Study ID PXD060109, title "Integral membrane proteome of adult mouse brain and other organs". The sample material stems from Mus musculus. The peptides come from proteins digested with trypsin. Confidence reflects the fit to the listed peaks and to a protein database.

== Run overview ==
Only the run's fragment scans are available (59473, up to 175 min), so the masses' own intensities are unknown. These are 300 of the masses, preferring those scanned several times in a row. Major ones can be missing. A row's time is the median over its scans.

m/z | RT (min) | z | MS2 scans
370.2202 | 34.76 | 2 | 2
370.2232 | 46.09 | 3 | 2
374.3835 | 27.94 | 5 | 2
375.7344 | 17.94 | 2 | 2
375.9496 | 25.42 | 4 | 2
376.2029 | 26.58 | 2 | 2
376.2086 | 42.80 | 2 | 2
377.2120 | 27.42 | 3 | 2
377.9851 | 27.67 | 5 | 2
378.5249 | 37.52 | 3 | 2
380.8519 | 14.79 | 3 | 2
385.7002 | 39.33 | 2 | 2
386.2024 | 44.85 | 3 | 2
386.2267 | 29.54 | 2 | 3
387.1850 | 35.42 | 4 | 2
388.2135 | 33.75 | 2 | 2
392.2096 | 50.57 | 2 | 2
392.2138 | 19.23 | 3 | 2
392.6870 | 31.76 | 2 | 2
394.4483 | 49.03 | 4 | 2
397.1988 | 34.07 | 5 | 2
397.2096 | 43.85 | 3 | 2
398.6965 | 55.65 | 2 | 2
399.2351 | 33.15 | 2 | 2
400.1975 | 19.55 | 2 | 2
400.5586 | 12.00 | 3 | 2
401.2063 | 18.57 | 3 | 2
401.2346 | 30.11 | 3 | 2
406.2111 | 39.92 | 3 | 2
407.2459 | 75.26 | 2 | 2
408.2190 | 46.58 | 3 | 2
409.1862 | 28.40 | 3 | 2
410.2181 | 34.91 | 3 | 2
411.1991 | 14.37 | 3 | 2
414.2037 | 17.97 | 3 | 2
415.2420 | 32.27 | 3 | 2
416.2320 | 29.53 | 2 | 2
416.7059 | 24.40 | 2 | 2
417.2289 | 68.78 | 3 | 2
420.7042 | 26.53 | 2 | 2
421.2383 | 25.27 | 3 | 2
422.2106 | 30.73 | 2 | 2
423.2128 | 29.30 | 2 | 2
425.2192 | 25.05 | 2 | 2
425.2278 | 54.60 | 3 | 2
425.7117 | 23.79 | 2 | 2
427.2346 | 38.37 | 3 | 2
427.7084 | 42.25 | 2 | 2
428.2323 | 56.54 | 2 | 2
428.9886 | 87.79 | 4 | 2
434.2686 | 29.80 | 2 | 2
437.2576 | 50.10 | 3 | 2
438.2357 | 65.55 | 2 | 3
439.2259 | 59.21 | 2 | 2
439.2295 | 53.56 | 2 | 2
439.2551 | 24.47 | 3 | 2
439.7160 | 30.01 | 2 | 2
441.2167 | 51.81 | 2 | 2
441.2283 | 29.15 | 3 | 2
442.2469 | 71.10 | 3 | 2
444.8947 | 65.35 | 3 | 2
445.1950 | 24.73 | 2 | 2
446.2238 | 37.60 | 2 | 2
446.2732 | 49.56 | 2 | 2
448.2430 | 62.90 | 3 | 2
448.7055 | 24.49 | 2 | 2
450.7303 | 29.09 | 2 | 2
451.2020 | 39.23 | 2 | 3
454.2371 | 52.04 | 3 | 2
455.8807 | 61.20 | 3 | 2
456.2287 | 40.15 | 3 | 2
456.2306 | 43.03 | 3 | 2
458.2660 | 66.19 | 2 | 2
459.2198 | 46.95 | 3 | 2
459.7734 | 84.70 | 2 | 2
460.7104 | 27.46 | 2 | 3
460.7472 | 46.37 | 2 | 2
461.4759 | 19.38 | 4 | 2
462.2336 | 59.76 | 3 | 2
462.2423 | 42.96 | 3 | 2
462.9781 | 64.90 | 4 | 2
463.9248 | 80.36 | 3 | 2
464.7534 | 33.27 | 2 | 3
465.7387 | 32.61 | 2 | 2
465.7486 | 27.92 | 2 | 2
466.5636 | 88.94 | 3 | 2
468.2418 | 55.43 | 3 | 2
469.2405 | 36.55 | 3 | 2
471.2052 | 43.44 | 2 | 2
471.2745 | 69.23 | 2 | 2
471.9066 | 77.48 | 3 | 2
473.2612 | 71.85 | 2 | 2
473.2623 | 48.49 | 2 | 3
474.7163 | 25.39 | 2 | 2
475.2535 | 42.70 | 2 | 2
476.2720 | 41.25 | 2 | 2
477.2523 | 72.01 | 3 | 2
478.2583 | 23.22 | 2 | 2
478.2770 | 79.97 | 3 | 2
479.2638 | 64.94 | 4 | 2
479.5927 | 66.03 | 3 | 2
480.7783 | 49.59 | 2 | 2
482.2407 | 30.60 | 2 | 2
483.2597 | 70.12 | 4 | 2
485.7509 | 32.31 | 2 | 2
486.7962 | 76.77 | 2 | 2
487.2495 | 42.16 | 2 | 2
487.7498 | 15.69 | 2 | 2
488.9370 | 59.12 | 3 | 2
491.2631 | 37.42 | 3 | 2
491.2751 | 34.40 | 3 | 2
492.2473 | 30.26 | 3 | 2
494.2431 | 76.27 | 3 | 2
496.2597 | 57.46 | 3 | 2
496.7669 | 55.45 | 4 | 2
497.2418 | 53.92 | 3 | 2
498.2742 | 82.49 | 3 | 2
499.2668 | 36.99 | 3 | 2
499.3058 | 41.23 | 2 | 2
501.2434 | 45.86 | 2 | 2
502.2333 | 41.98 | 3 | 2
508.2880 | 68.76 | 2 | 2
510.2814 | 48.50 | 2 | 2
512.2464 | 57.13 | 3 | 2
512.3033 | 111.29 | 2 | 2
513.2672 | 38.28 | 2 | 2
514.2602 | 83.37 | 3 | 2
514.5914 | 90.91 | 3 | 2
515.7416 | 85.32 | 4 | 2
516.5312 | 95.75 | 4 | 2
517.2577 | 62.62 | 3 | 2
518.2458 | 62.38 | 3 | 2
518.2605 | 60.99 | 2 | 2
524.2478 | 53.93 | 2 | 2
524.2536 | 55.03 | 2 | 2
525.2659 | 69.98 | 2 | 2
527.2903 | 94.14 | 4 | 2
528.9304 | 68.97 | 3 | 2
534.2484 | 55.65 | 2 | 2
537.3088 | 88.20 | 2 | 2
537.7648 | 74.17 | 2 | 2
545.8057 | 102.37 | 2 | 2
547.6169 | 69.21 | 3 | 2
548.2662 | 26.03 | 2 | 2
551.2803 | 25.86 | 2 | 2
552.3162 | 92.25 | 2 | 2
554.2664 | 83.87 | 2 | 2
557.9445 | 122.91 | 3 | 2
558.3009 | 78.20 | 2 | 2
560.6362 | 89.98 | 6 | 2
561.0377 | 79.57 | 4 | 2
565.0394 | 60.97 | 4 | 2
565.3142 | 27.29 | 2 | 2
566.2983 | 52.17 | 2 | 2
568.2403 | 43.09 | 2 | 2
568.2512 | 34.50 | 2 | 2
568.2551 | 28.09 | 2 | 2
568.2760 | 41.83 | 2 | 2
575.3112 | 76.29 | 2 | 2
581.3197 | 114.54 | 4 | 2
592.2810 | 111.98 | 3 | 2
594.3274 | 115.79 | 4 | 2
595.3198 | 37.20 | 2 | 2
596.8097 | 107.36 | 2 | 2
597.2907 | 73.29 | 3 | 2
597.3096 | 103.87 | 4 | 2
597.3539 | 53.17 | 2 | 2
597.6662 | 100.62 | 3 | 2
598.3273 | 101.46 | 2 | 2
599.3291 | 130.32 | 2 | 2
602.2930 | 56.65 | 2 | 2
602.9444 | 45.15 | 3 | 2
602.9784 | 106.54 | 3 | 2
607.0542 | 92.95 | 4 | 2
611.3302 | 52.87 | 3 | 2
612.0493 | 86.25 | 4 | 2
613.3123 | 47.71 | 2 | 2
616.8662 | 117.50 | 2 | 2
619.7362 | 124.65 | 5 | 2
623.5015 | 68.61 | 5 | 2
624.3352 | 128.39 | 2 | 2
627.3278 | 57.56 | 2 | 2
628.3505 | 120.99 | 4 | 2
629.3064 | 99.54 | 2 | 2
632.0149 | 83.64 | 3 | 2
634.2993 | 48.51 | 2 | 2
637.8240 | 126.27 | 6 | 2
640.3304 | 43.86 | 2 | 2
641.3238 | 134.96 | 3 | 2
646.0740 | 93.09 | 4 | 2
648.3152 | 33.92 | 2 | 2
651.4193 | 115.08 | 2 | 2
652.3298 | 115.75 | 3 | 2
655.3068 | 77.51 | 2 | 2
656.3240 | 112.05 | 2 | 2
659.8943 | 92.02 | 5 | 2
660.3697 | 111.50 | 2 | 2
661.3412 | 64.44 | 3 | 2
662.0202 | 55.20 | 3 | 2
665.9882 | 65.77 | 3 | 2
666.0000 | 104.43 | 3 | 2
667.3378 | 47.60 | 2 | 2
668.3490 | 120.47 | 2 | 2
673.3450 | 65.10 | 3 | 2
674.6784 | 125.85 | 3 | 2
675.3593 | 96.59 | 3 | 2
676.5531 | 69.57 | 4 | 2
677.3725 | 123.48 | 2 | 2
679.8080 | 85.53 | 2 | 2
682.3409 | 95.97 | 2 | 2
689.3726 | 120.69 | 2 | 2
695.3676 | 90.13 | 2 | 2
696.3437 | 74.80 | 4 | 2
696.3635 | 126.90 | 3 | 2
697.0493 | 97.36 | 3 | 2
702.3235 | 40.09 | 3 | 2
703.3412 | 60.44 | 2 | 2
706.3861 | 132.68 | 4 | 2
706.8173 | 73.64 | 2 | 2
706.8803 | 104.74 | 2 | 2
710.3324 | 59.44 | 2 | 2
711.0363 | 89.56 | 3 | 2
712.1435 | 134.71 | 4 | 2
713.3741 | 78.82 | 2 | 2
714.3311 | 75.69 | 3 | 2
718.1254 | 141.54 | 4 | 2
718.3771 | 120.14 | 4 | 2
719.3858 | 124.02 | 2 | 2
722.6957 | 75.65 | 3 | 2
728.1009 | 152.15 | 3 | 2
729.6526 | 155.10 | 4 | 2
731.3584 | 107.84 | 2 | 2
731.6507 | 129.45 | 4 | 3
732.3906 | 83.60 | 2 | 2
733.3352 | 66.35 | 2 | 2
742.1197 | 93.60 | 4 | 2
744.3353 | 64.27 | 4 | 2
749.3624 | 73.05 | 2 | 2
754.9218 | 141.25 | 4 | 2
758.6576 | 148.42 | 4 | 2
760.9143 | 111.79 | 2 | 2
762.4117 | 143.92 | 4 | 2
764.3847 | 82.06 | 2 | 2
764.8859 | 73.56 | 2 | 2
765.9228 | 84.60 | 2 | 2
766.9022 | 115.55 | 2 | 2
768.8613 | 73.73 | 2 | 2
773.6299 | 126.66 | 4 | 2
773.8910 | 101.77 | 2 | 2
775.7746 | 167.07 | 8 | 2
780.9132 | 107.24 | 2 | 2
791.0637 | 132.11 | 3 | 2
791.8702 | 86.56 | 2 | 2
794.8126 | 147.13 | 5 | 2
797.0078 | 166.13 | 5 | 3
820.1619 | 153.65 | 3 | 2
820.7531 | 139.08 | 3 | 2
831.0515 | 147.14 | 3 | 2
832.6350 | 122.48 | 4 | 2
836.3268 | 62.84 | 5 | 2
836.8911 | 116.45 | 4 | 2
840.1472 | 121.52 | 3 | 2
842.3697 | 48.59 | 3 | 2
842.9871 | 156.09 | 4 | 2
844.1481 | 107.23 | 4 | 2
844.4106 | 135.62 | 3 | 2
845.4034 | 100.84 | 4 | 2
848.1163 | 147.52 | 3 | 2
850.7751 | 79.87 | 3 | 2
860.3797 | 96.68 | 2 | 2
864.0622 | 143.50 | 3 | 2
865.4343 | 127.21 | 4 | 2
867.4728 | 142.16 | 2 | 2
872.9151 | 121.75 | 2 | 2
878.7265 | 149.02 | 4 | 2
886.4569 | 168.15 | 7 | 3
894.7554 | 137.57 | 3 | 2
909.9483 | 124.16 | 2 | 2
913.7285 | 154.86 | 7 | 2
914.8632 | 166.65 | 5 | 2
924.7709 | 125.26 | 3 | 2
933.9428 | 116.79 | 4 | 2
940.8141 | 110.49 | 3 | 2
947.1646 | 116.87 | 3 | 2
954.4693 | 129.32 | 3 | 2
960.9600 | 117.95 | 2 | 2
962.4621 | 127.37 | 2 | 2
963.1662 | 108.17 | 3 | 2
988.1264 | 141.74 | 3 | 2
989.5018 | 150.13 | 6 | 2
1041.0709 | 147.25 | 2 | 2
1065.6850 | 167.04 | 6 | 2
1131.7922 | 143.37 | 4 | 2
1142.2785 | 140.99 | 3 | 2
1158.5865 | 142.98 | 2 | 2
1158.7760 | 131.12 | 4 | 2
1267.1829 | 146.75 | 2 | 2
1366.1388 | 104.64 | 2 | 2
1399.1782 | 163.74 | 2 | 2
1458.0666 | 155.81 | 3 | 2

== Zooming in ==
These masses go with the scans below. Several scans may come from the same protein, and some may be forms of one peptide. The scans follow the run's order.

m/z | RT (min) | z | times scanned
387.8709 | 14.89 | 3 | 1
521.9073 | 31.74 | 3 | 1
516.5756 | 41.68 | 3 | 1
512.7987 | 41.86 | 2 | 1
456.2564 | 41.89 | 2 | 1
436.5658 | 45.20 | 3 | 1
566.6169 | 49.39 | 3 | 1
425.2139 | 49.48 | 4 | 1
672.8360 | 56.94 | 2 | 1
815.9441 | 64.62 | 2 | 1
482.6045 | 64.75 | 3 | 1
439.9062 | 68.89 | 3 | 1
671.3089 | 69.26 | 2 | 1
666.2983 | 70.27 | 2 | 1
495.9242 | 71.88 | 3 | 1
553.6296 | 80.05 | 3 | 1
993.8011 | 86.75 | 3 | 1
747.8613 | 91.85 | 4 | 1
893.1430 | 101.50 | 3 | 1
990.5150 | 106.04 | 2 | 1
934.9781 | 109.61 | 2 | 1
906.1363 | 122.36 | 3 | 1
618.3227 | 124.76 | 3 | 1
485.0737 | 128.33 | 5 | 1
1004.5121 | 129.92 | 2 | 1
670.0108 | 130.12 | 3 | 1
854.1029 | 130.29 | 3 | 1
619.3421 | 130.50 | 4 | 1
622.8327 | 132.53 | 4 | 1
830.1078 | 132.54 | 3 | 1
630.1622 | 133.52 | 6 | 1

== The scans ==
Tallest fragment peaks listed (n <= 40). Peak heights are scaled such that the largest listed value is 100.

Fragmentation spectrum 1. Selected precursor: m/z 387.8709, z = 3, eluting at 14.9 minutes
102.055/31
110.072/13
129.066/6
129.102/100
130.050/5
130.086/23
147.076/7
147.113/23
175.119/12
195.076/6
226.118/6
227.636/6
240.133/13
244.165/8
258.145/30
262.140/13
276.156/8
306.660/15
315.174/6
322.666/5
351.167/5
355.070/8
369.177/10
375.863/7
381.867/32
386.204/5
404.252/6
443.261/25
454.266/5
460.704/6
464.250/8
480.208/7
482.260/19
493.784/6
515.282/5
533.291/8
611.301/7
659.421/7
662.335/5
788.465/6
ID: EEKIEEKEK
ID confidence: high
Source protein: Mitochondrial proton/calcium exchanger protein (Letm1, Q9Z2I0)
Assignments:
102.055 → a1
129.102 → y1-H2O
130.086 → y1-NH3
147.113 → y1
258.145 → y2-H2O
276.156 → y2
322.666 → y5-H2O 2+
369.177 → b3-H2O
381.867 → precursor-H2O 3+
404.252 → y3
443.261 → y7-H2O 2+
482.260 → b4-H2O
515.282 → y4-H2O
533.291 → y4
611.301 → b5-H2O
662.335 → y5

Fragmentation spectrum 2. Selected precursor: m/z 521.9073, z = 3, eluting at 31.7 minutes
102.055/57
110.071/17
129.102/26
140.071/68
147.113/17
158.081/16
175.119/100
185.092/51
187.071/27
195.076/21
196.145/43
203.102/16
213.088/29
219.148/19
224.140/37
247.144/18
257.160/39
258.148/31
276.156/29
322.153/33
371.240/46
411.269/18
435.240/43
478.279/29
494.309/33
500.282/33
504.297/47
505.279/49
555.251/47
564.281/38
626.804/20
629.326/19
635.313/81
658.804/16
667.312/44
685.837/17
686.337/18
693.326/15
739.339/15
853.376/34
ID: ETGERPSNEEIM(ox)R
ID confidence: high
Source protein: Mitochondrial proton/calcium exchanger protein (Letm1, Q9Z2I0)
Assignments:
102.055 → a1
175.119 → y1
203.102 → a2
213.088 → b2-H2O
322.153 → y2
371.240 → y3-CH4SO
435.240 → y3
500.282 → y4-CH4SO
555.251 → b5-H2O
564.281 → y4
629.326 → y5-CH4SO
635.313 → y11-CH4SO 2+
658.804 → y11-NH3 2+
667.312 → y11 2+
693.326 → y5
739.339 → b7-H2O
853.376 → b8-H2O

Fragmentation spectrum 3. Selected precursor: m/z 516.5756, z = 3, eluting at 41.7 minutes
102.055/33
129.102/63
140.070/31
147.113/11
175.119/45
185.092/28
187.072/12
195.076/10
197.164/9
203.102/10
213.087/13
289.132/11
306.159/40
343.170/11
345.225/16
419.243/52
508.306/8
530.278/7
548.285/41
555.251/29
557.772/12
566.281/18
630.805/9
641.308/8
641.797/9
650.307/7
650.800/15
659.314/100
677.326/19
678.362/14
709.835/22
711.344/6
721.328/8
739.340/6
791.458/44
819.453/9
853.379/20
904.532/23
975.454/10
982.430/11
Relative to scan 2, this peptide measures about 16.00 Da lighter. The peaks in common include that scan's y1. Shifted by that mass, divided by the ion's charge: that scan's y2 to 306.159, y3 to 419.243, y4 to 548.285, y5 to 677.326, y11 2+ to 659.314.
ID: ETGERPSNEEIMR
ID confidence: high
Source protein: Mitochondrial proton/calcium exchanger protein (Letm1, Q9Z2I0)
Assignments:
102.055 → a1
175.119 → y1
185.092 → int PS
187.072 → int GE
203.102 → a2
213.087 → b2-H2O
289.132 → y2-NH3
306.159 → y2
343.170 → int GER
419.243 → y3
530.278 → y4-H2O
548.285 → y4
555.251 → b5-H2O
557.772 → y9-NH3 2+
566.281 → y9 2+
630.805 → y10 2+
650.307 → y11-H2O 2+
650.800 → y11-NH3 2+
659.314 → y11 2+
677.326 → y5
709.835 → y12 2+
739.340 → b7-H2O
853.379 → b8-H2O
975.454 → y8
982.430 → b9-H2O

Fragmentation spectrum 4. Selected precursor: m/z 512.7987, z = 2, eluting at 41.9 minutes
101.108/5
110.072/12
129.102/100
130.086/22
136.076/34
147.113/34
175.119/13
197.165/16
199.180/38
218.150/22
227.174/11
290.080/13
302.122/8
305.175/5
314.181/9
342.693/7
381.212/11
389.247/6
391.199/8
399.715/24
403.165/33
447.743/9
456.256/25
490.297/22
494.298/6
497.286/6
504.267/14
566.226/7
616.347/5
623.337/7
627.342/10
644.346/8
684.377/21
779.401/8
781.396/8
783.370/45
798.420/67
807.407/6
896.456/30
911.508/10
ID: ILNGHTLTR
ID confidence: high
Source protein: Mitochondrial proton/calcium exchanger protein (Letm1, Q9Z2I0)
Assignments:
110.072 → H immonium
175.119 → y1
199.180 → a2
227.174 → b2
305.175 → y5-H2O 2+
314.181 → y5 2+
342.693 → y6 2+
381.212 → b4-NH3
389.247 → y3
391.199 → y7-NH3 2+
399.715 → y7 2+
447.743 → y8-NH3 2+
456.256 → y8 2+
490.297 → y4
684.377 → y6
781.396 → y7-NH3
798.420 → y7
911.508 → y8

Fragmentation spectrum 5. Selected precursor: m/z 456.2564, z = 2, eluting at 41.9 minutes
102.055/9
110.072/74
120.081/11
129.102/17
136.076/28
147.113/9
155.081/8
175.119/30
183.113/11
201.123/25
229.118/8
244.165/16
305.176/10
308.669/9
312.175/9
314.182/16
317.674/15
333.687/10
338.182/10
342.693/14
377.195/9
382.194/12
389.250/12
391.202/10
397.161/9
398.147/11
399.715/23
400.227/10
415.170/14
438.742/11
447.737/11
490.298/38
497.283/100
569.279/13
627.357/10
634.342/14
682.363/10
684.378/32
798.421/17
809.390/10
Relative to scan 4, the neutral mass is about 113.08 Da lighter. The peaks in common include scan 4's y1, y3, y4, y5 2+, y6, y6 2+, y7 and y7 2+.
ID: LNGHTLTR
ID confidence: high
Source protein: Mitochondrial proton/calcium exchanger protein (Letm1, Q9Z2I0)
Assignments:
110.072 → H immonium
175.119 → y1
305.176 → y5-H2O 2+
314.182 → y5 2+
333.687 → y6-H2O 2+
342.693 → y6 2+
389.250 → y3
391.202 → y7-NH3 2+
399.715 → y7 2+
490.298 → y4
627.357 → y5
684.378 → y6
798.421 → y7

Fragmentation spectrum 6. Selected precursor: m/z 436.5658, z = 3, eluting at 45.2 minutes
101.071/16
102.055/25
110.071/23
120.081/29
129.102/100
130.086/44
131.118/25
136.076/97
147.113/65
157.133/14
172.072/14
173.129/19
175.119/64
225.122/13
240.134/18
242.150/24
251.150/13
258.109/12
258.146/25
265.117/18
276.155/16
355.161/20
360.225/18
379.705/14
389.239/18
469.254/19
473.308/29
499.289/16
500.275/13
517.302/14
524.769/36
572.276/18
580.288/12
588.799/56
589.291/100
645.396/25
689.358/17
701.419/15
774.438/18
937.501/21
ID: IQEYEKQLEK
ID confidence: high
Source protein: ATP synthase peripheral stalk subunit d, mitochondrial (Atp5pd, Q9DCX2)
Assignments:
101.071 → Q immonium
102.055 → E immonium
129.102 → y1-H2O
130.086 → y1-NH3
136.076 → Y immonium
147.113 → y1
225.122 → b2-NH3
242.150 → b2
258.109 → int QE
258.146 → y2-H2O
276.155 → y2
389.239 → y3
469.254 → y7 2+
499.289 → y4-H2O
500.275 → y4-NH3
517.302 → y4
524.769 → y8-H2O 2+
588.799 → y9-H2O 2+
589.291 → y9-NH3 2+
645.396 → y5
774.438 → y6
937.501 → y7

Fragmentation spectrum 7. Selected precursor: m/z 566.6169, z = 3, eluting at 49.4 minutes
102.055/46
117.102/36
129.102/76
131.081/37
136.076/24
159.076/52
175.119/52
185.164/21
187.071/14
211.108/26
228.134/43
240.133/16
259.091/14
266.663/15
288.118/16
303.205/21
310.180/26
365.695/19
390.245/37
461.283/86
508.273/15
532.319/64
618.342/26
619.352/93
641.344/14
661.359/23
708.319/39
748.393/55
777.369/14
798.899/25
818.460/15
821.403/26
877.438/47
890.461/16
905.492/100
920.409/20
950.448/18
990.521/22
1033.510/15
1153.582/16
ID: TGEEKYIEESAASKR
ID confidence: high
Source protein: Mitochondrial proton/calcium exchanger protein (Letm1, Q9Z2I0)
Assignments:
102.055 → E immonium
131.081 → a2
136.076 → Y immonium
159.076 → b2
175.119 → y1
187.071 → int GE
259.091 → int EE
266.663 → y5 2+
288.118 → b3
310.180 → y6 2+
365.695 → y7-H2O 2+
390.245 → y3
461.283 → y4
532.319 → y5
619.352 → y6
641.344 → y11 2+
708.319 → b6
748.393 → y7
798.899 → y14 2+
821.403 → b7
877.438 → y8
950.448 → b8
990.521 → y9
1153.582 → y10

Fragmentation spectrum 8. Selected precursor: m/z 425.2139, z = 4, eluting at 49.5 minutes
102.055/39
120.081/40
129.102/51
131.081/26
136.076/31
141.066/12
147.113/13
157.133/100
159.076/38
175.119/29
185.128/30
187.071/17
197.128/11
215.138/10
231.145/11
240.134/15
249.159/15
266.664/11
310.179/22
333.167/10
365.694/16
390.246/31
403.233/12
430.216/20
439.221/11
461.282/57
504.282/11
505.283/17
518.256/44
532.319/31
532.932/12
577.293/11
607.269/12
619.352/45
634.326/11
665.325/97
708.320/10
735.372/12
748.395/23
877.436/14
Same neutral mass as scan 7, at another charge and at about the same time. The peaks in common include that scan's y3, y4, y5, y5 2+, y6, y6 2+, y7 and y8.
ID: TGEEKYIEESAASKR
ID confidence: high
Source protein: Mitochondrial proton/calcium exchanger protein (Letm1, Q9Z2I0)
Assignments:
102.055 → E immonium
131.081 → a2
136.076 → Y immonium
141.066 → b2-H2O
159.076 → b2
175.119 → y1
187.071 → int GE
231.145 → y4 2+
266.664 → y5 2+
310.179 → y6 2+
365.694 → y7-H2O 2+
390.246 → y3
430.216 → y8-H2O 2+
439.221 → y8 2+
461.282 → y4
532.319 → y5
532.932 → y14 3+
577.293 → y10 2+
619.352 → y6
708.320 → b6
748.395 → y7
877.436 → y8

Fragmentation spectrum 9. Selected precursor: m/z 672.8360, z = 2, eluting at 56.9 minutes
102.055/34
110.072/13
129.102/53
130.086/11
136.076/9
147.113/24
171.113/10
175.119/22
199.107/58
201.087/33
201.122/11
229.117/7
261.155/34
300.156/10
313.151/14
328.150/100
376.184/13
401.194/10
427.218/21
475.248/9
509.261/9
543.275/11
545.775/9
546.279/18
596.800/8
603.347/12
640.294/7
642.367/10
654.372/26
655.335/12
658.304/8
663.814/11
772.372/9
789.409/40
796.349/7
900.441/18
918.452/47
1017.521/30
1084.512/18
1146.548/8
ID: (fo)-VAEVEGEKVDNK
ID confidence: fairly high
Source protein: Mitochondrial proton/calcium exchanger protein (Letm1, Q9Z2I0)
Assignments:
102.055 → E immonium
129.102 → y1-H2O
130.086 → y1-NH3
147.113 → y1
171.113 → a2
199.107 → b2
201.087 → int AE
201.122 → int EV-CO
229.117 → int EV
261.155 → y2
300.156 → a3
328.150 → b3
376.184 → y3
427.218 → b4
475.248 → y4
509.261 → y9 2+
603.347 → y5
789.409 → y7
900.441 → y8-H2O
918.452 → y8
1017.521 → y9
1084.512 → b10

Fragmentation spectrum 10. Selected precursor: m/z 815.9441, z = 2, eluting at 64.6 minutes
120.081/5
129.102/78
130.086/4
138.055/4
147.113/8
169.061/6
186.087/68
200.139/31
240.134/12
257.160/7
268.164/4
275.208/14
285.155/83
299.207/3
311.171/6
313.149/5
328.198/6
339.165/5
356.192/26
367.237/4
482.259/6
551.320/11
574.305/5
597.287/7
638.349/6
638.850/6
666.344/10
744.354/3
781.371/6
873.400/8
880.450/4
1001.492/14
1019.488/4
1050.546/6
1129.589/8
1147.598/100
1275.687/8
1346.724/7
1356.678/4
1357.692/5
ID: ANVAKPGLVDDFEKK
ID confidence: high
Source protein: ATP synthase peripheral stalk subunit d, mitochondrial (Atp5pd, Q9DCX2)
Assignments:
120.081 → F immonium
129.102 → y1-H2O
130.086 → y1-NH3
147.113 → y1
169.061 → b2-NH3
186.087 → b2
200.139 → int AK
257.160 → a3
268.164 → int PGL
275.208 → y2
285.155 → b3
299.207 → int VAK
311.171 → b7-NH3 2+
328.198 → a4
339.165 → b4-NH3
356.192 → b4
482.259 → int PGLVD
551.320 → y4
574.305 → y10 2+
597.287 → int PGLVDD
638.349 → y11 2+
638.850 → y11 2+ M+1
666.344 → y5
781.371 → y6
1050.546 → y9
1129.589 → y10-H2O
1147.598 → y10
1275.687 → y11
1346.724 → y12
1356.678 → b13
1357.692 → b13 M+1

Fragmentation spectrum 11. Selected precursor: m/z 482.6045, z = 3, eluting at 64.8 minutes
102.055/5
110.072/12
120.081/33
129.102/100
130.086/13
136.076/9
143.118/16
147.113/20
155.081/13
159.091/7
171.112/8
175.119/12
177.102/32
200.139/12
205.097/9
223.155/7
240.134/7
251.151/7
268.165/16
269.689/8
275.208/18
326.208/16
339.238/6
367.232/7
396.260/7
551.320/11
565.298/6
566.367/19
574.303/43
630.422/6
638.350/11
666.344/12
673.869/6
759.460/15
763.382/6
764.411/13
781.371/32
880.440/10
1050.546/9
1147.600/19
Compared with scan 10, this peptide measures about 185.08 Da lighter. Recurring here: that scan's y2, y4, y5, y6, y9, y10, y10 2+ and y11 2+. Moved by the same mass: that scan's b4 to 171.112 (b2 here).
ID: VAKPGLVDDFEKK
ID confidence: high
Source protein: ATP synthase peripheral stalk subunit d, mitochondrial (Atp5pd, Q9DCX2)
Assignments:
102.055 → E immonium
120.081 → F immonium
129.102 → y1-H2O
130.086 → y1-NH3
143.118 → a2
147.113 → y1
155.081 → int PG
171.112 → b2
200.139 → int AK
268.165 → int PGL
275.208 → y2
367.232 → int PGLV
396.260 → b4
551.320 → y4
565.298 → y10-H2O 2+
566.367 → b6
574.303 → y10 2+
638.350 → y11 2+
666.344 → y5
673.869 → y12 2+
781.371 → y6
880.440 → y7
1050.546 → y9
1147.600 → y10

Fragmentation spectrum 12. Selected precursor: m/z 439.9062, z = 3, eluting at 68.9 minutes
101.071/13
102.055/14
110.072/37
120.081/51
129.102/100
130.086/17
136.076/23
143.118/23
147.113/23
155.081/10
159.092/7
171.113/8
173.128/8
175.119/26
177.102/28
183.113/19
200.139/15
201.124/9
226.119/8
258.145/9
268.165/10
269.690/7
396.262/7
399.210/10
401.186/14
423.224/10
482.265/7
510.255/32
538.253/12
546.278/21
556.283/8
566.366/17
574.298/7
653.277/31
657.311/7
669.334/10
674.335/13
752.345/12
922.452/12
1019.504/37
Against scan 11, the neutral mass is about 128.09 Da lighter. Shared peaks include scan 11's b2, b4, b6 and y1. Moved by the same mass: scan 11's y4 to 423.224 (y3 here), y5 to 538.253 (y4 here), y6 to 653.277 (y5 here), y7 to 752.345 (y6 here), y9 to 922.452 (y8 here).
ID: VAKPGLVDDFEK
ID confidence: high
Source protein: ATP synthase peripheral stalk subunit d, mitochondrial (Atp5pd, Q9DCX2)
Assignments:
102.055 → E immonium
120.081 → F immonium
129.102 → y1-H2O
130.086 → y1-NH3
143.118 → a2
147.113 → y1
155.081 → int PG
171.113 → b2
200.139 → int AK
258.145 → y2-H2O
268.165 → int PGL
396.262 → b4
423.224 → y3
510.255 → y9 2+
538.253 → y4
566.366 → b6
574.298 → y10 2+
653.277 → y5
752.345 → y6
922.452 → y8
1019.504 → y9

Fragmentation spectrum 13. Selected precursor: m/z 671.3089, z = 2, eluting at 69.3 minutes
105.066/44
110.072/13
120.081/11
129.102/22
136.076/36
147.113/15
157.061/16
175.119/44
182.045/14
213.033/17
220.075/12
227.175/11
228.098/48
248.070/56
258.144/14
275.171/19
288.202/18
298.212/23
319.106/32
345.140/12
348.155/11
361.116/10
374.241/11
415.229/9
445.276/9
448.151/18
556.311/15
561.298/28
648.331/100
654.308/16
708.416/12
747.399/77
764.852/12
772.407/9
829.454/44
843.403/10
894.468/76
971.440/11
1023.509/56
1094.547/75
ID: SC(cam)AEFVSGSQ(deam)LR
ID confidence: fairly high
Source protein: ATP synthase peripheral stalk subunit d, mitochondrial (Atp5pd, Q9DCX2)
Assignments:
120.081 → F immonium
175.119 → y1
220.075 → a2
248.070 → b2
288.202 → y2
319.106 → b3
348.155 → int AEF
361.116 → int C(cam)AE
448.151 → b4
561.298 → y5
648.331 → y6
747.399 → y7
894.468 → y8
1023.509 → y9
1094.547 → y10

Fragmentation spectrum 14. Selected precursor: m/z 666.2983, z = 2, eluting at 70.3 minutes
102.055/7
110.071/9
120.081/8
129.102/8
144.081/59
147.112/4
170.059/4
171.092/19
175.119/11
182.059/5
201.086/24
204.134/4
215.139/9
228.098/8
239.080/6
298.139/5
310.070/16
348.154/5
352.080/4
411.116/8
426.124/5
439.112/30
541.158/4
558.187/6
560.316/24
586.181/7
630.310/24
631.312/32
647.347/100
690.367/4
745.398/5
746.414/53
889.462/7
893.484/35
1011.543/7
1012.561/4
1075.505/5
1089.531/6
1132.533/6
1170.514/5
ID: SC(triox)AEFVSGSQLR
ID confidence: fairly high
Source protein: ATP synthase peripheral stalk subunit d, mitochondrial (Atp5pd, Q9DCX2)
Assignments:
102.055 → E immonium
120.081 → F immonium
175.119 → y1
201.086 → int AE
310.070 → b3
348.154 → int AEF
352.080 → int C(triox)AE
411.116 → a4
439.112 → b4
558.187 → a5
560.316 → y5
586.181 → b5
647.347 → y6
746.414 → y7
893.484 → y8

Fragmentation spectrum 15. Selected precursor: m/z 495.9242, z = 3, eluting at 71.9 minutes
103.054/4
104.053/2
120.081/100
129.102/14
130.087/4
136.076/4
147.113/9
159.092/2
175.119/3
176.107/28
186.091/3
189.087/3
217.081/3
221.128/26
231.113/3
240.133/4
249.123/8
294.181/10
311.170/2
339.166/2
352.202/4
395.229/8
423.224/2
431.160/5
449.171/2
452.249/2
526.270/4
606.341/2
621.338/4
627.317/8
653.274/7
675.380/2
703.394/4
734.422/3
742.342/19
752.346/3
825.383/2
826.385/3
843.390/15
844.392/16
ID: AN(-nh3)VAKPGLVDDFEK
ID confidence: very low
Source protein: ATP synthase peripheral stalk subunit d, mitochondrial (Atp5pd, Q9DCX2), if the peptide is right
Assignments:
120.081 → F immonium
129.102 → y1-H2O
130.087 → y1-NH3
147.113 → y1
240.133 → a3
311.170 → b7 2+
339.166 → b4
423.224 → y3
621.338 → b7
653.274 → y5
734.422 → b8
752.346 → y6

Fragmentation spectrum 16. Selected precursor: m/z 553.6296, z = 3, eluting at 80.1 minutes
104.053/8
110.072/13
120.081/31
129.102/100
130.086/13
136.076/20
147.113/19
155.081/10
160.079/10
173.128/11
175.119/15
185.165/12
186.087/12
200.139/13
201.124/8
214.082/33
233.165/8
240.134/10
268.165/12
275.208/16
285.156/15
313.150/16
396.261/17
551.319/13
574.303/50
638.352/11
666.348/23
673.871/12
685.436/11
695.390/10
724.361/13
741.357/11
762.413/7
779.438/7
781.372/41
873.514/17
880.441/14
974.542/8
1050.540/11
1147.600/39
Compared with scan 10, the neutral mass is about 27.99 Da heavier. The peaks in common include that scan's y1, y2, y4, y6, y9, y10, y10 2+ and y11 2+. Shifted by that mass: that scan's b2 to 214.082, b3 to 313.150.
ID: (fo)-ANVAKPGLVDDFEKK
ID confidence: fairly high
Source protein: ATP synthase peripheral stalk subunit d, mitochondrial (Atp5pd, Q9DCX2)
Assignments:
120.081 → F immonium
129.102 → y1-H2O
130.086 → y1-NH3
147.113 → y1
155.081 → int PG
186.087 → a2
200.139 → int AK
214.082 → b2
268.165 → int PGL
275.208 → y2
285.156 → a3
313.150 → b3
396.261 → int VAKP
551.319 → y4
574.303 → y10 2+
638.352 → y11 2+
673.871 → y12 2+
762.413 → b8-NH3
779.438 → b8
781.372 → y6
880.441 → y7
1050.540 → y9
1147.600 → y10

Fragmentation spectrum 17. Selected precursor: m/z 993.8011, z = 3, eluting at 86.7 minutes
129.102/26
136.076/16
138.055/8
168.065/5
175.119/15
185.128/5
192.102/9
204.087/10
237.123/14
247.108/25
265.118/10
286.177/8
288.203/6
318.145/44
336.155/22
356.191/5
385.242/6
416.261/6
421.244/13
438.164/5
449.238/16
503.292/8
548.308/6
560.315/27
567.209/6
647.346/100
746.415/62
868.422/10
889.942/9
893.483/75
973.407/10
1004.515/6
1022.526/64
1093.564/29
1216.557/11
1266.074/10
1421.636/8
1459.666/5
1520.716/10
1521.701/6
Relative to scan 14, this peptide measures about 1647.80 Da heavier. Recurring here: that scan's y1, y5, y6, y7 and y8.
ID: YTALVDQEEKEDVKSC(triox)AEFVSGSQLR
ID confidence: medium
Source protein: ATP synthase peripheral stalk subunit d, mitochondrial (Atp5pd, Q9DCX2), if the peptide is right
Assignments:
136.076 → Y immonium
175.119 → y1
185.128 → int AL
237.123 → a2
247.108 → b2-H2O
265.118 → b2
286.177 → int TAL
288.203 → y2
318.145 → b3-H2O
336.155 → b3
385.242 → int TALV
416.261 → y3
421.244 → a4
438.164 → int KSC(triox)A
449.238 → b4
503.292 → y4
548.308 → b5
560.315 → y5
647.346 → y6
746.415 → y7
868.422 → b15 2+
893.483 → y8
1004.515 → y9-H2O
1022.526 → y9
1093.564 → y10
1216.557 → y21 2+
1266.074 → y22 2+
1421.636 → b12
1520.716 → b13

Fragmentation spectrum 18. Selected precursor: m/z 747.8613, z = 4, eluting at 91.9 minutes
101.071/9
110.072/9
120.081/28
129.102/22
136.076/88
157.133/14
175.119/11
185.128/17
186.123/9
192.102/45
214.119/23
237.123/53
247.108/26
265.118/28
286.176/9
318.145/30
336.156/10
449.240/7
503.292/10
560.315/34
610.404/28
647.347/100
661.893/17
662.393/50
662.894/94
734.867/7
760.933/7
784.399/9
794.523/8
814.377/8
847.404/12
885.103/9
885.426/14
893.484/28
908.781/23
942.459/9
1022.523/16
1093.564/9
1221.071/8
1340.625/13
Relative to scan 14, this peptide measures about 1656.83 Da heavier. The peaks in common include scan 14's y1, y5, y6 and y8.
ID: YTALVDQEEKEDVKSC(cam)AEFVSGSQLR
ID confidence: high
Source protein: ATP synthase peripheral stalk subunit d, mitochondrial (Atp5pd, Q9DCX2)
Assignments:
101.071 → Q immonium
120.081 → F immonium
136.076 → Y immonium
157.133 → int AL-CO
175.119 → y1
185.128 → int AL
237.123 → a2
247.108 → b2-H2O
265.118 → b2
286.176 → int TAL
318.145 → b3-H2O
336.156 → b3
449.240 → b4
503.292 → y4
560.315 → y5
647.347 → y6
734.867 → y13 2+
784.399 → y14 2+
814.377 → y21 3+
847.404 → y22 3+
885.103 → y23 3+
893.484 → y8
908.781 → y24 3+
942.459 → y25 3+
1022.523 → y9
1093.564 → y10
1221.071 → y21 2+
1340.625 → y12

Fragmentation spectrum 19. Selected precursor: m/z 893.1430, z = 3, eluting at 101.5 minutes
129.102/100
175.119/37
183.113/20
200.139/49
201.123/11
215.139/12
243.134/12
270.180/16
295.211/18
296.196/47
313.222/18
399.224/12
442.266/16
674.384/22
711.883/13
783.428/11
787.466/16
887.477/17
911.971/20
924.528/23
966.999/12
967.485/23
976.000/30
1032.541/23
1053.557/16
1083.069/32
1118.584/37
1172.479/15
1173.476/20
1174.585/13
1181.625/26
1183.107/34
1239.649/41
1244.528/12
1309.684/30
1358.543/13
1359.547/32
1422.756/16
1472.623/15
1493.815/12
ID: AKLEATLQEEAAIQQEHLEELKR
ID confidence: high
Source protein: Mitochondrial proton/calcium exchanger protein (Letm1, Q9Z2I0)
Assignments:
175.119 → y1
183.113 → b2-NH3
200.139 → b2
215.139 → int TL
243.134 → int LE
295.211 → b3-H2O
296.196 → b3-NH3
313.222 → b3
442.266 → b4
674.384 → y5
711.883 → y11 2+
787.466 → y6
887.477 → precursor-NH3 3+
911.971 → y15 2+
924.528 → y7
966.999 → y16-H2O 2+
967.485 → y16-NH3 2+
976.000 → y16 2+
1032.541 → y17 2+
1053.557 → y8
1083.069 → y18 2+
1118.584 → y19 2+
1174.585 → y20-NH3 2+
1181.625 → y9
1183.107 → y20 2+
1239.649 → y21 2+
1309.684 → y10
1422.756 → y11
1493.815 → y12

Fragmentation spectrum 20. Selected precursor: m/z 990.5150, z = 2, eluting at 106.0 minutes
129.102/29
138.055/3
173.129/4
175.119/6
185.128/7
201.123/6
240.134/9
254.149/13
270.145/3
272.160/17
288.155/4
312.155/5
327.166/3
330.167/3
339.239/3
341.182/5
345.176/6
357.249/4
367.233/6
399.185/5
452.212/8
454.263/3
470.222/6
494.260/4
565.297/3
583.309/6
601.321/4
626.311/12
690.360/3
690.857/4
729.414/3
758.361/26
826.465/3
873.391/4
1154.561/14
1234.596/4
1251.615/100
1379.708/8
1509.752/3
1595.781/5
ID: LASLSEKPPAIDWAYYR
ID confidence: high
Source protein: ATP synthase peripheral stalk subunit d, mitochondrial (Atp5pd, Q9DCX2)
Assignments:
173.129 → int SL-CO
175.119 → y1
185.128 → b2
201.123 → int SL
254.149 → b3-H2O
270.145 → int SLS-H2O
272.160 → b3
288.155 → int SLS
312.155 → int LSE-H2O
327.166 → int SEK-H2O
330.167 → int LSE
345.176 → int SEK
367.233 → b4-H2O
454.263 → b5-H2O
494.260 → int PPAID
583.309 → b6-H2O
601.321 → b6
626.311 → y10 2+
690.360 → y11 2+
690.857 → y11 2+ M+1
729.414 → b7
758.361 → y5
826.465 → b8
873.391 → y6
1154.561 → y9
1234.596 → y10-NH3
1251.615 → y10
1379.708 → y11
1595.781 → y13

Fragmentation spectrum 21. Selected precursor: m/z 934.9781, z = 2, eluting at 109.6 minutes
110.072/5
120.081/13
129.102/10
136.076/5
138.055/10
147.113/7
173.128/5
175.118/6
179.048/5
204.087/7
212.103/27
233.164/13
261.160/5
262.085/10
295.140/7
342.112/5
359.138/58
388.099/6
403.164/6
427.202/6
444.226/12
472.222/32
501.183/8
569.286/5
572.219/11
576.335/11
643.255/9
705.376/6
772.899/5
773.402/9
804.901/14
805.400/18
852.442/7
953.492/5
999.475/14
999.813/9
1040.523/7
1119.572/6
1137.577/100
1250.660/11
ID: LFPNM(ox)LPSTFETQSIK
ID confidence: high
Source protein: Mitochondrial proton/calcium exchanger protein (Letm1, Q9Z2I0)
Assignments:
120.081 → F immonium
129.102 → y1-H2O
147.113 → y1
212.103 → int PN
233.164 → a2
261.160 → b2
262.085 → int NM(ox)
359.138 → int PNM(ox)
472.222 → int PNM(ox)L
569.286 → y10 2+
576.335 → y5
705.376 → y6
772.899 → y14-CH4SO 2+
773.402 → y14-CH4SO 2+ M+1
804.901 → y14 2+
805.400 → y14 2+ M+1
852.442 → y7
953.492 → y8
1040.523 → y9
1119.572 → y10-H2O
1137.577 → y10
1250.660 → y11

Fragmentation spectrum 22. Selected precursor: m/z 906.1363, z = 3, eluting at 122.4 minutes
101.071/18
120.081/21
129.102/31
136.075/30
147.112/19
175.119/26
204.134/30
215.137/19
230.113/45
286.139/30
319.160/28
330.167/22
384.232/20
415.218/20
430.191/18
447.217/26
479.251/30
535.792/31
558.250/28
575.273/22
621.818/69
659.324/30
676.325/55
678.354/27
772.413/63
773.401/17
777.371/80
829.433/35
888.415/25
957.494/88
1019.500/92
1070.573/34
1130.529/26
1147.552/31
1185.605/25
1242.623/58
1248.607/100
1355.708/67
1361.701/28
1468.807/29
ID: RVQQM(ox)IGQIDGLITQLETTQQDGK
ID confidence: high
Source protein: Mitochondrial proton/calcium exchanger protein (Letm1, Q9Z2I0)
Assignments:
101.071 → Q immonium
120.081 → b2-NH3 2+
129.102 → y1-H2O
147.112 → y1
204.134 → y2
215.137 → int IT
230.113 → int TQ
286.139 → int IDG
319.160 → y3
330.167 → b5 2+
384.232 → b3
415.218 → b7 2+
430.191 → y4-NH3
447.217 → y4
479.251 → b8 2+
535.792 → b9 2+
558.250 → y5-NH3
575.273 → y5
621.818 → b11 2+
659.324 → b5
676.325 → y6
678.354 → b12 2+
772.413 → b6
777.371 → y7
829.433 → b7
888.415 → y8-H2O
957.494 → b8
1019.500 → y9
1070.573 → b9
1130.529 → y10-NH3
1147.552 → y10
1185.605 → b10
1242.623 → b11
1248.607 → y11
1355.708 → b12
1361.701 → y12
1468.807 → b13

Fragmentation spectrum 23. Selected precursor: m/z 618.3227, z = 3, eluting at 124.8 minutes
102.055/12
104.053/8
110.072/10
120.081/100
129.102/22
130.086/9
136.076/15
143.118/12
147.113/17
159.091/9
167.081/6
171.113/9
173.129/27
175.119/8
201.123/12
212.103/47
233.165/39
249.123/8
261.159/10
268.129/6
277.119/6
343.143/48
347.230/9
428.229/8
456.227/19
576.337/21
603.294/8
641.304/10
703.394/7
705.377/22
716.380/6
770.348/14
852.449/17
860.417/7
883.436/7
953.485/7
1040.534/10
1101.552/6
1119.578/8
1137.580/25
Compared with scan 21, the neutral mass is about 16.00 Da lighter. Shared peaks include that scan's b2, y1, y5, y6, y7, y8, y9 and y10.
ID: LFPNMLPSTFETQSIK
ID confidence: high
Source protein: Mitochondrial proton/calcium exchanger protein (Letm1, Q9Z2I0)
Assignments:
102.055 → E immonium
104.053 → M immonium
120.081 → F immonium
129.102 → y1-H2O
130.086 → y1-NH3
147.113 → y1
173.129 → int SI-CO
201.123 → int SI
212.103 → int PN
233.165 → a2
249.123 → int TF
261.159 → b2
277.119 → int FE
343.143 → int PNM
347.230 → y3
456.227 → int PNML
576.337 → y5
603.294 → b5
705.377 → y6
716.380 → b6
852.449 → y7
883.436 → b8-NH3
953.485 → y8
1040.534 → y9
1119.578 → y10-H2O
1137.580 → y10

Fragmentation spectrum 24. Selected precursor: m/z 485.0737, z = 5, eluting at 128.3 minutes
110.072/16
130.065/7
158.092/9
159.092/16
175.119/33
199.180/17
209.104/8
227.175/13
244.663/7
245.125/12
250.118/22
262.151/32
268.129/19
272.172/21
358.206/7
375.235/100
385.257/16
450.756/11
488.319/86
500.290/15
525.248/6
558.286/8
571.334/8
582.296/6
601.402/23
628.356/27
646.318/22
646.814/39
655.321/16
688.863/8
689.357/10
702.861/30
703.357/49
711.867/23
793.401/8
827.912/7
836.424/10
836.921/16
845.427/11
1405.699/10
ID: QWLDLHLHHEIPTSLLILSR
ID confidence: fairly high
Source protein: Mitochondrial proton/calcium exchanger protein (Letm1, Q9Z2I0)
Assignments:
110.072 → H immonium
158.092 → y1-NH3
159.092 → W immonium
175.119 → y1
199.180 → int LL-CO
227.175 → int LL
244.663 → y4 2+
245.125 → y2-NH3
262.151 → y2
358.206 → y3-NH3
375.235 → y3
488.319 → y4
525.248 → b4-H2O
582.296 → b9-NH3 2+
601.402 → y5
646.318 → b10-H2O 2+
646.814 → b10-NH3 2+
655.321 → b10 2+
702.861 → b11-H2O 2+
703.357 → b11-NH3 2+
711.867 → b11 2+
793.401 → b6
845.427 → b14-H2O 2+
1405.699 → b11-NH3

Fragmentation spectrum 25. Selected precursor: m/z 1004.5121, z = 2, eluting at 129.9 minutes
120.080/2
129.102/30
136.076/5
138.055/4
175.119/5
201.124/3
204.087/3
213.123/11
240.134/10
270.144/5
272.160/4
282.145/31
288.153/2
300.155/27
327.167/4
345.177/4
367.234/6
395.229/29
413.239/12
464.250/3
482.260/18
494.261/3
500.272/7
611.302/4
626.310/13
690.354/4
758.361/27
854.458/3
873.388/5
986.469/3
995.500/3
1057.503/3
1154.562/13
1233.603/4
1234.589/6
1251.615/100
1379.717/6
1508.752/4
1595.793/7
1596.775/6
Against scan 20, the neutral mass is about 27.99 Da heavier. Shared peaks include that scan's y5, y6, y9, y10, y10 2+, y11, y11 2+ and y13. Shifted by that mass: that scan's b2 to 213.123, b3 to 300.155, b8 to 854.458.
ID: (fo)-LASLSEKPPAIDWAYYR
ID confidence: fairly high
Source protein: ATP synthase peripheral stalk subunit d, mitochondrial (Atp5pd, Q9DCX2)
Assignments:
136.076 → Y immonium
175.119 → y1
201.124 → int SL
213.123 → b2
270.144 → int SLS-H2O
272.160 → a3
282.145 → b3-H2O
288.153 → int SLS
300.155 → b3
327.167 → int SEK-H2O
345.177 → int SEK
395.229 → b4-H2O
413.239 → b4
482.260 → b5-H2O
494.261 → int PPAID
500.272 → b5
611.302 → b6-H2O
626.310 → y10 2+
690.354 → y11 2+
758.361 → y5
854.458 → b8
873.388 → y6
986.469 → y7
995.500 → precursor-H2O 2+
1057.503 → y8
1154.562 → y9
1233.603 → y10-H2O
1234.589 → y10-NH3
1251.615 → y10
1379.717 → y11
1508.752 → y12
1595.793 → y13

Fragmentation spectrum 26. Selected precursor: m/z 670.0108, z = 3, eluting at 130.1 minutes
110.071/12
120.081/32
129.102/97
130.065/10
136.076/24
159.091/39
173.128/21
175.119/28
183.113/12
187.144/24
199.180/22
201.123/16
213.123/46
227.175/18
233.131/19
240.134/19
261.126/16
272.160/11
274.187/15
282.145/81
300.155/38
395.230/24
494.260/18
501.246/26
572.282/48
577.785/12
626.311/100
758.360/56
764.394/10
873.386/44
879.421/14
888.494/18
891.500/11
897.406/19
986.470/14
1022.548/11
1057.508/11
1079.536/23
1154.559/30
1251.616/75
The same neutral mass as scan 25, in a different charge state and at about the same time. The peaks in common include scan 25's y1, y5, y6, y7, y8, y9, y10 and y10 2+.
ID: (fo)-LASLSEKPPAIDWAYYR
ID confidence: fairly high
Source protein: ATP synthase peripheral stalk subunit d, mitochondrial (Atp5pd, Q9DCX2)
Assignments:
136.076 → Y immonium
159.091 → W immonium
173.128 → int SL-CO
175.119 → y1
183.113 → int SL-H2O
201.123 → int SL
213.123 → b2
272.160 → a3
282.145 → b3-H2O
300.155 → b3
395.230 → b4-H2O
494.260 → int PPAID
501.246 → y3
572.282 → y4
577.785 → y9 2+
626.311 → y10 2+
758.360 → y5
873.386 → y6
986.470 → y7
1022.548 → b10
1057.508 → y8
1154.559 → y9
1251.616 → y10

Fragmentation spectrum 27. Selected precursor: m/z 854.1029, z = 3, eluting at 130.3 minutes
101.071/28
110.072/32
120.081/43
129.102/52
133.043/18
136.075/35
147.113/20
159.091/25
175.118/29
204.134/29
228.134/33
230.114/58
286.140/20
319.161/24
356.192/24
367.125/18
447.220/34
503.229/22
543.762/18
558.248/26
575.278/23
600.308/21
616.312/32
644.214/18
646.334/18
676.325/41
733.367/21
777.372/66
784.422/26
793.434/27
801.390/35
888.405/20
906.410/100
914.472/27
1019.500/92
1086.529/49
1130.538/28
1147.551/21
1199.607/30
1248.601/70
Against scan 22, this peptide measures about 156.10 Da lighter. Shared peaks include that scan's y3, y4, y5, y6, y7, y9, y10 and y11. Shifted by that mass: scan 22's b3 to 228.134 (b2 here), b5 to 503.229 (b4 here), b6 to 616.312 (b5 here), b8 to 801.390 (b7 here), b9 to 914.472 (b8 here).
ID: VQQM(ox)IGQIDGLITQLETTQQDGK
ID confidence: high
Source protein: Mitochondrial proton/calcium exchanger protein (Letm1, Q9Z2I0)
Assignments:
101.071 → Q immonium
129.102 → y1-H2O
147.113 → y1
204.134 → y2
228.134 → b2
230.114 → int TQ
286.140 → int IDG
319.161 → y3
356.192 → b3
447.220 → y4
503.229 → b4
558.248 → y5-NH3
575.278 → y5
616.312 → b5
676.325 → y6
777.372 → y7
801.390 → b7
888.405 → y8-H2O
906.410 → y8
914.472 → b8
1019.500 → y9
1086.529 → b10
1130.538 → y10-NH3
1147.551 → y10
1199.607 → b11
1248.601 → y11

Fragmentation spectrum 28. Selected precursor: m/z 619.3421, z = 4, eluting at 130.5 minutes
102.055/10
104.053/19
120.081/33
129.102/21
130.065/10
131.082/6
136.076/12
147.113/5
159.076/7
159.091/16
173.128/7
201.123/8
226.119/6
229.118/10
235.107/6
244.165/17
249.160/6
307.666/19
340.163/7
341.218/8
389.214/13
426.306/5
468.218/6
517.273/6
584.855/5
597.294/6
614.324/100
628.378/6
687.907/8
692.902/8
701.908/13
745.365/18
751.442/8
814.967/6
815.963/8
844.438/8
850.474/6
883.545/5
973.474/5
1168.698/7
ID: KLALKTIDWVSFVEVMPQNQK
ID confidence: high
Source protein: ATP synthase peripheral stalk subunit d, mitochondrial (Atp5pd, Q9DCX2)
Assignments:
102.055 → E immonium
104.053 → M immonium
120.081 → F immonium
129.102 → y1-H2O
147.113 → y1
159.091 → W immonium
201.123 → int ID-CO
226.119 → int PQ
229.118 → int ID
235.107 → int SF
307.666 → y5 2+
340.163 → int PQN
389.214 → y3
426.306 → b4
468.218 → int PQNQ
517.273 → y4
584.855 → b10 2+
597.294 → y5-NH3
614.324 → y5
628.378 → b11 2+
692.902 → b12-H2O 2+
701.908 → b12 2+
745.365 → y6
751.442 → b13 2+
815.963 → b14 2+
844.438 → y7
973.474 → y8
1168.698 → b10

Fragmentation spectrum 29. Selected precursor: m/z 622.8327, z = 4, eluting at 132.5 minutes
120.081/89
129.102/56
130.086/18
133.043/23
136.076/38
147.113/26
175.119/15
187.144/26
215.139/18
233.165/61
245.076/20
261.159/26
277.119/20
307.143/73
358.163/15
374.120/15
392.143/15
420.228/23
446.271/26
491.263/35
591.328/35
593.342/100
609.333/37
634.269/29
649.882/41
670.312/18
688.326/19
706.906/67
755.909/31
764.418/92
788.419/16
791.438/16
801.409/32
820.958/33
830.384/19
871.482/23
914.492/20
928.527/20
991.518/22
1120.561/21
ID: LFEDELTLDNLTRPQLVALC(cam)K
ID confidence: high
Source protein: Mitochondrial proton/calcium exchanger protein (Letm1, Q9Z2I0)
Assignments:
120.081 → F immonium
129.102 → y1-H2O
130.086 → y1-NH3
133.043 → C(cam) immonium
147.113 → y1
187.144 → int LT-CO
215.139 → int LT
233.165 → a2
245.076 → int ED
261.159 → b2
277.119 → int FE
307.143 → y2
358.163 → int DEL
374.120 → int EDE
392.143 → int FED
420.228 → y3
491.263 → y4
593.342 → y10 2+
634.269 → b5
649.882 → y11 2+
706.906 → y12 2+
755.909 → y13-NH3 2+
764.418 → y13 2+
820.958 → y14 2+
830.384 → b7-H2O
871.482 → y15 2+
928.527 → y8

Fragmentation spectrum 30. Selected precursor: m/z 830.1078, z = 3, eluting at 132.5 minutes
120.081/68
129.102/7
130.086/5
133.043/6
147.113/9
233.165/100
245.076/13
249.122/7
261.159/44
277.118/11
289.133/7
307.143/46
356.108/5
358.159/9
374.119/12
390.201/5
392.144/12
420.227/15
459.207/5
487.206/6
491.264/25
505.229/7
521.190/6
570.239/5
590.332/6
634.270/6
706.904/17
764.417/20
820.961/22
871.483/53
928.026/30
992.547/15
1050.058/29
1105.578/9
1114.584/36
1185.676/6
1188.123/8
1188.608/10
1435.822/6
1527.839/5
Same neutral mass as scan 29, at another charge and at about the same time. The peaks in common include that scan's y1, y2, y3, y4, y12 2+, y13 2+, y14 2+ and y15 2+.
ID: LFEDELTLDNLTRPQLVALC(cam)K
ID confidence: high
Source protein: Mitochondrial proton/calcium exchanger protein (Letm1, Q9Z2I0)
Assignments:
120.081 → F immonium
129.102 → y1-H2O
130.086 → y1-NH3
133.043 → C(cam) immonium
147.113 → y1
233.165 → a2
245.076 → int ED
249.122 → int FE-CO
261.159 → b2
277.118 → int FE
289.133 → y2-H2O
307.143 → y2
356.108 → int EDE-H2O
358.159 → int DEL
374.119 → int EDE
390.201 → b3
392.144 → int FED
420.227 → y3
459.207 → int DELT
487.206 → int EDEL
491.264 → y4
505.229 → b4
521.190 → int FEDE
590.332 → y5
634.270 → b5
706.904 → y12 2+
764.417 → y13 2+
820.961 → y14 2+
871.483 → y15 2+
928.026 → y16 2+
992.547 → y17 2+
1050.058 → y18 2+
1105.578 → y19-H2O 2+
1114.584 → y19 2+
1185.676 → y10
1188.123 → y20 2+
1527.839 → y13

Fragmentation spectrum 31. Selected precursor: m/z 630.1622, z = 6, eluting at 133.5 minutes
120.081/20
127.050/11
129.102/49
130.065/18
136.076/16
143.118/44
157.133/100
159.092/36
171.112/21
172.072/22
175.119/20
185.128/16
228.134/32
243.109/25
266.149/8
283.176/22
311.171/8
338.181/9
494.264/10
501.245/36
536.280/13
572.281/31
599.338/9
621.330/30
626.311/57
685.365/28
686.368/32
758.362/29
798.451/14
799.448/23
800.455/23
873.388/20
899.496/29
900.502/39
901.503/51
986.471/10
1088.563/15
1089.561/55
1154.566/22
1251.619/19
Against scan 20, the neutral mass is about 1795.91 Da heavier. Shared peaks include that scan's y1, y5, y6, y9, y10 and y10 2+.
ID: AIGNALKSWNETFHARLASLSEKPPAIDWAYYR
ID confidence: fairly high
Source protein: ATP synthase peripheral stalk subunit d, mitochondrial (Atp5pd, Q9DCX2)
Assignments:
120.081 → F immonium
136.076 → Y immonium
143.118 → int IG-CO
157.133 → a2
159.092 → W immonium
171.112 → int IG
172.072 → int GN
175.119 → y1
185.128 → b2
243.109 → int GNA
266.149 → int PPA
338.181 → y2
501.245 → y3
572.281 → y4
626.311 → y10 2+
758.362 → y5
873.388 → y6
986.471 → y7
1154.566 → y9
1251.619 → y10

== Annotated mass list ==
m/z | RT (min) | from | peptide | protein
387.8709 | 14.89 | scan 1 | EEKIEEKEK | Letm1
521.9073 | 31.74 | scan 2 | ETGERPSNEEIM(ox)R | Letm1
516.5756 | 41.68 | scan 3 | ETGERPSNEEIMR | Letm1
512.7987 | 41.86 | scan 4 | ILNGHTLTR | Letm1
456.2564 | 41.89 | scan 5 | LNGHTLTR | Letm1
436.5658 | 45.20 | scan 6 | IQEYEKQLEK | Atp5pd
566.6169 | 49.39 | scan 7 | TGEEKYIEESAASKR | Letm1
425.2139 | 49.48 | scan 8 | TGEEKYIEESAASKR | Letm1
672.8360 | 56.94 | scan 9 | (fo)-VAEVEGEKVDNK | Letm1
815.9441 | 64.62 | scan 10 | ANVAKPGLVDDFEKK | Atp5pd
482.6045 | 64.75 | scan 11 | VAKPGLVDDFEKK | Atp5pd
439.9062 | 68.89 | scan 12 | VAKPGLVDDFEK | Atp5pd
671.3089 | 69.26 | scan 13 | SC(cam)AEFVSGSQ(deam)LR | Atp5pd
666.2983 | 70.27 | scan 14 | SC(triox)AEFVSGSQLR | Atp5pd
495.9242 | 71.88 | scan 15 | AN(-nh3)VAKPGLVDDFEK (only a guess) | Atp5pd, if the peptide is right
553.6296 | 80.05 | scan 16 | (fo)-ANVAKPGLVDDFEKK | Atp5pd
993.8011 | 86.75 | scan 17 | YTALVDQEEKEDVKSC(triox)AEFVSGSQLR (uncertain) | Atp5pd, if the peptide is right
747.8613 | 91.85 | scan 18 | YTALVDQEEKEDVKSC(cam)AEFVSGSQLR | Atp5pd
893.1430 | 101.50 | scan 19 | AKLEATLQEEAAIQQEHLEELKR | Letm1
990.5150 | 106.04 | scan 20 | LASLSEKPPAIDWAYYR | Atp5pd
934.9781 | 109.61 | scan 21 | LFPNM(ox)LPSTFETQSIK | Letm1
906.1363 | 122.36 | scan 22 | RVQQM(ox)IGQIDGLITQLETTQQDGK | Letm1
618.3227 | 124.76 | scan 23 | LFPNMLPSTFETQSIK | Letm1
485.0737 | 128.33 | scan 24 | QWLDLHLHHEIPTSLLILSR | Letm1
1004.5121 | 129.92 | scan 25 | (fo)-LASLSEKPPAIDWAYYR | Atp5pd
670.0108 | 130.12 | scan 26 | (fo)-LASLSEKPPAIDWAYYR | Atp5pd
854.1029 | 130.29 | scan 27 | VQQM(ox)IGQIDGLITQLETTQQDGK | Letm1
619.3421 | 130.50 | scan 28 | KLALKTIDWVSFVEVMPQNQK | Atp5pd
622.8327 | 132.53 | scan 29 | LFEDELTLDNLTRPQLVALC(cam)K | Letm1
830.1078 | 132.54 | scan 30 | LFEDELTLDNLTRPQLVALC(cam)K | Letm1
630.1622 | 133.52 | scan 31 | AIGNALKSWNETFHARLASLSEKPPAIDWAYYR | Atp5pd

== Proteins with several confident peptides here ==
- Scans 1, 2, 3, 4, 5, 7, 8, 9, 19, 21, 22, 23, 24, 27, 29 and 30: 12 peptides of Mitochondrial proton/calcium exchanger protein (Letm1, Q9Z2I0). These scans cover residues 184-192, 230-245, 294-306, 310-330, 399-418, 451-485, 592-606, 610-633 and 716-724 of its 738 residues.
- Scans 6, 10, 11, 12, 13, 14, 16, 18, 20, 25, 26, 28 and 31: 9 peptides of ATP synthase peripheral stalk subunit d, mitochondrial (Atp5pd, Q9DCX2). These scans cover residues 5-73 and 86-121 of its 161 residues. Scans 15 and 17 may belong here too.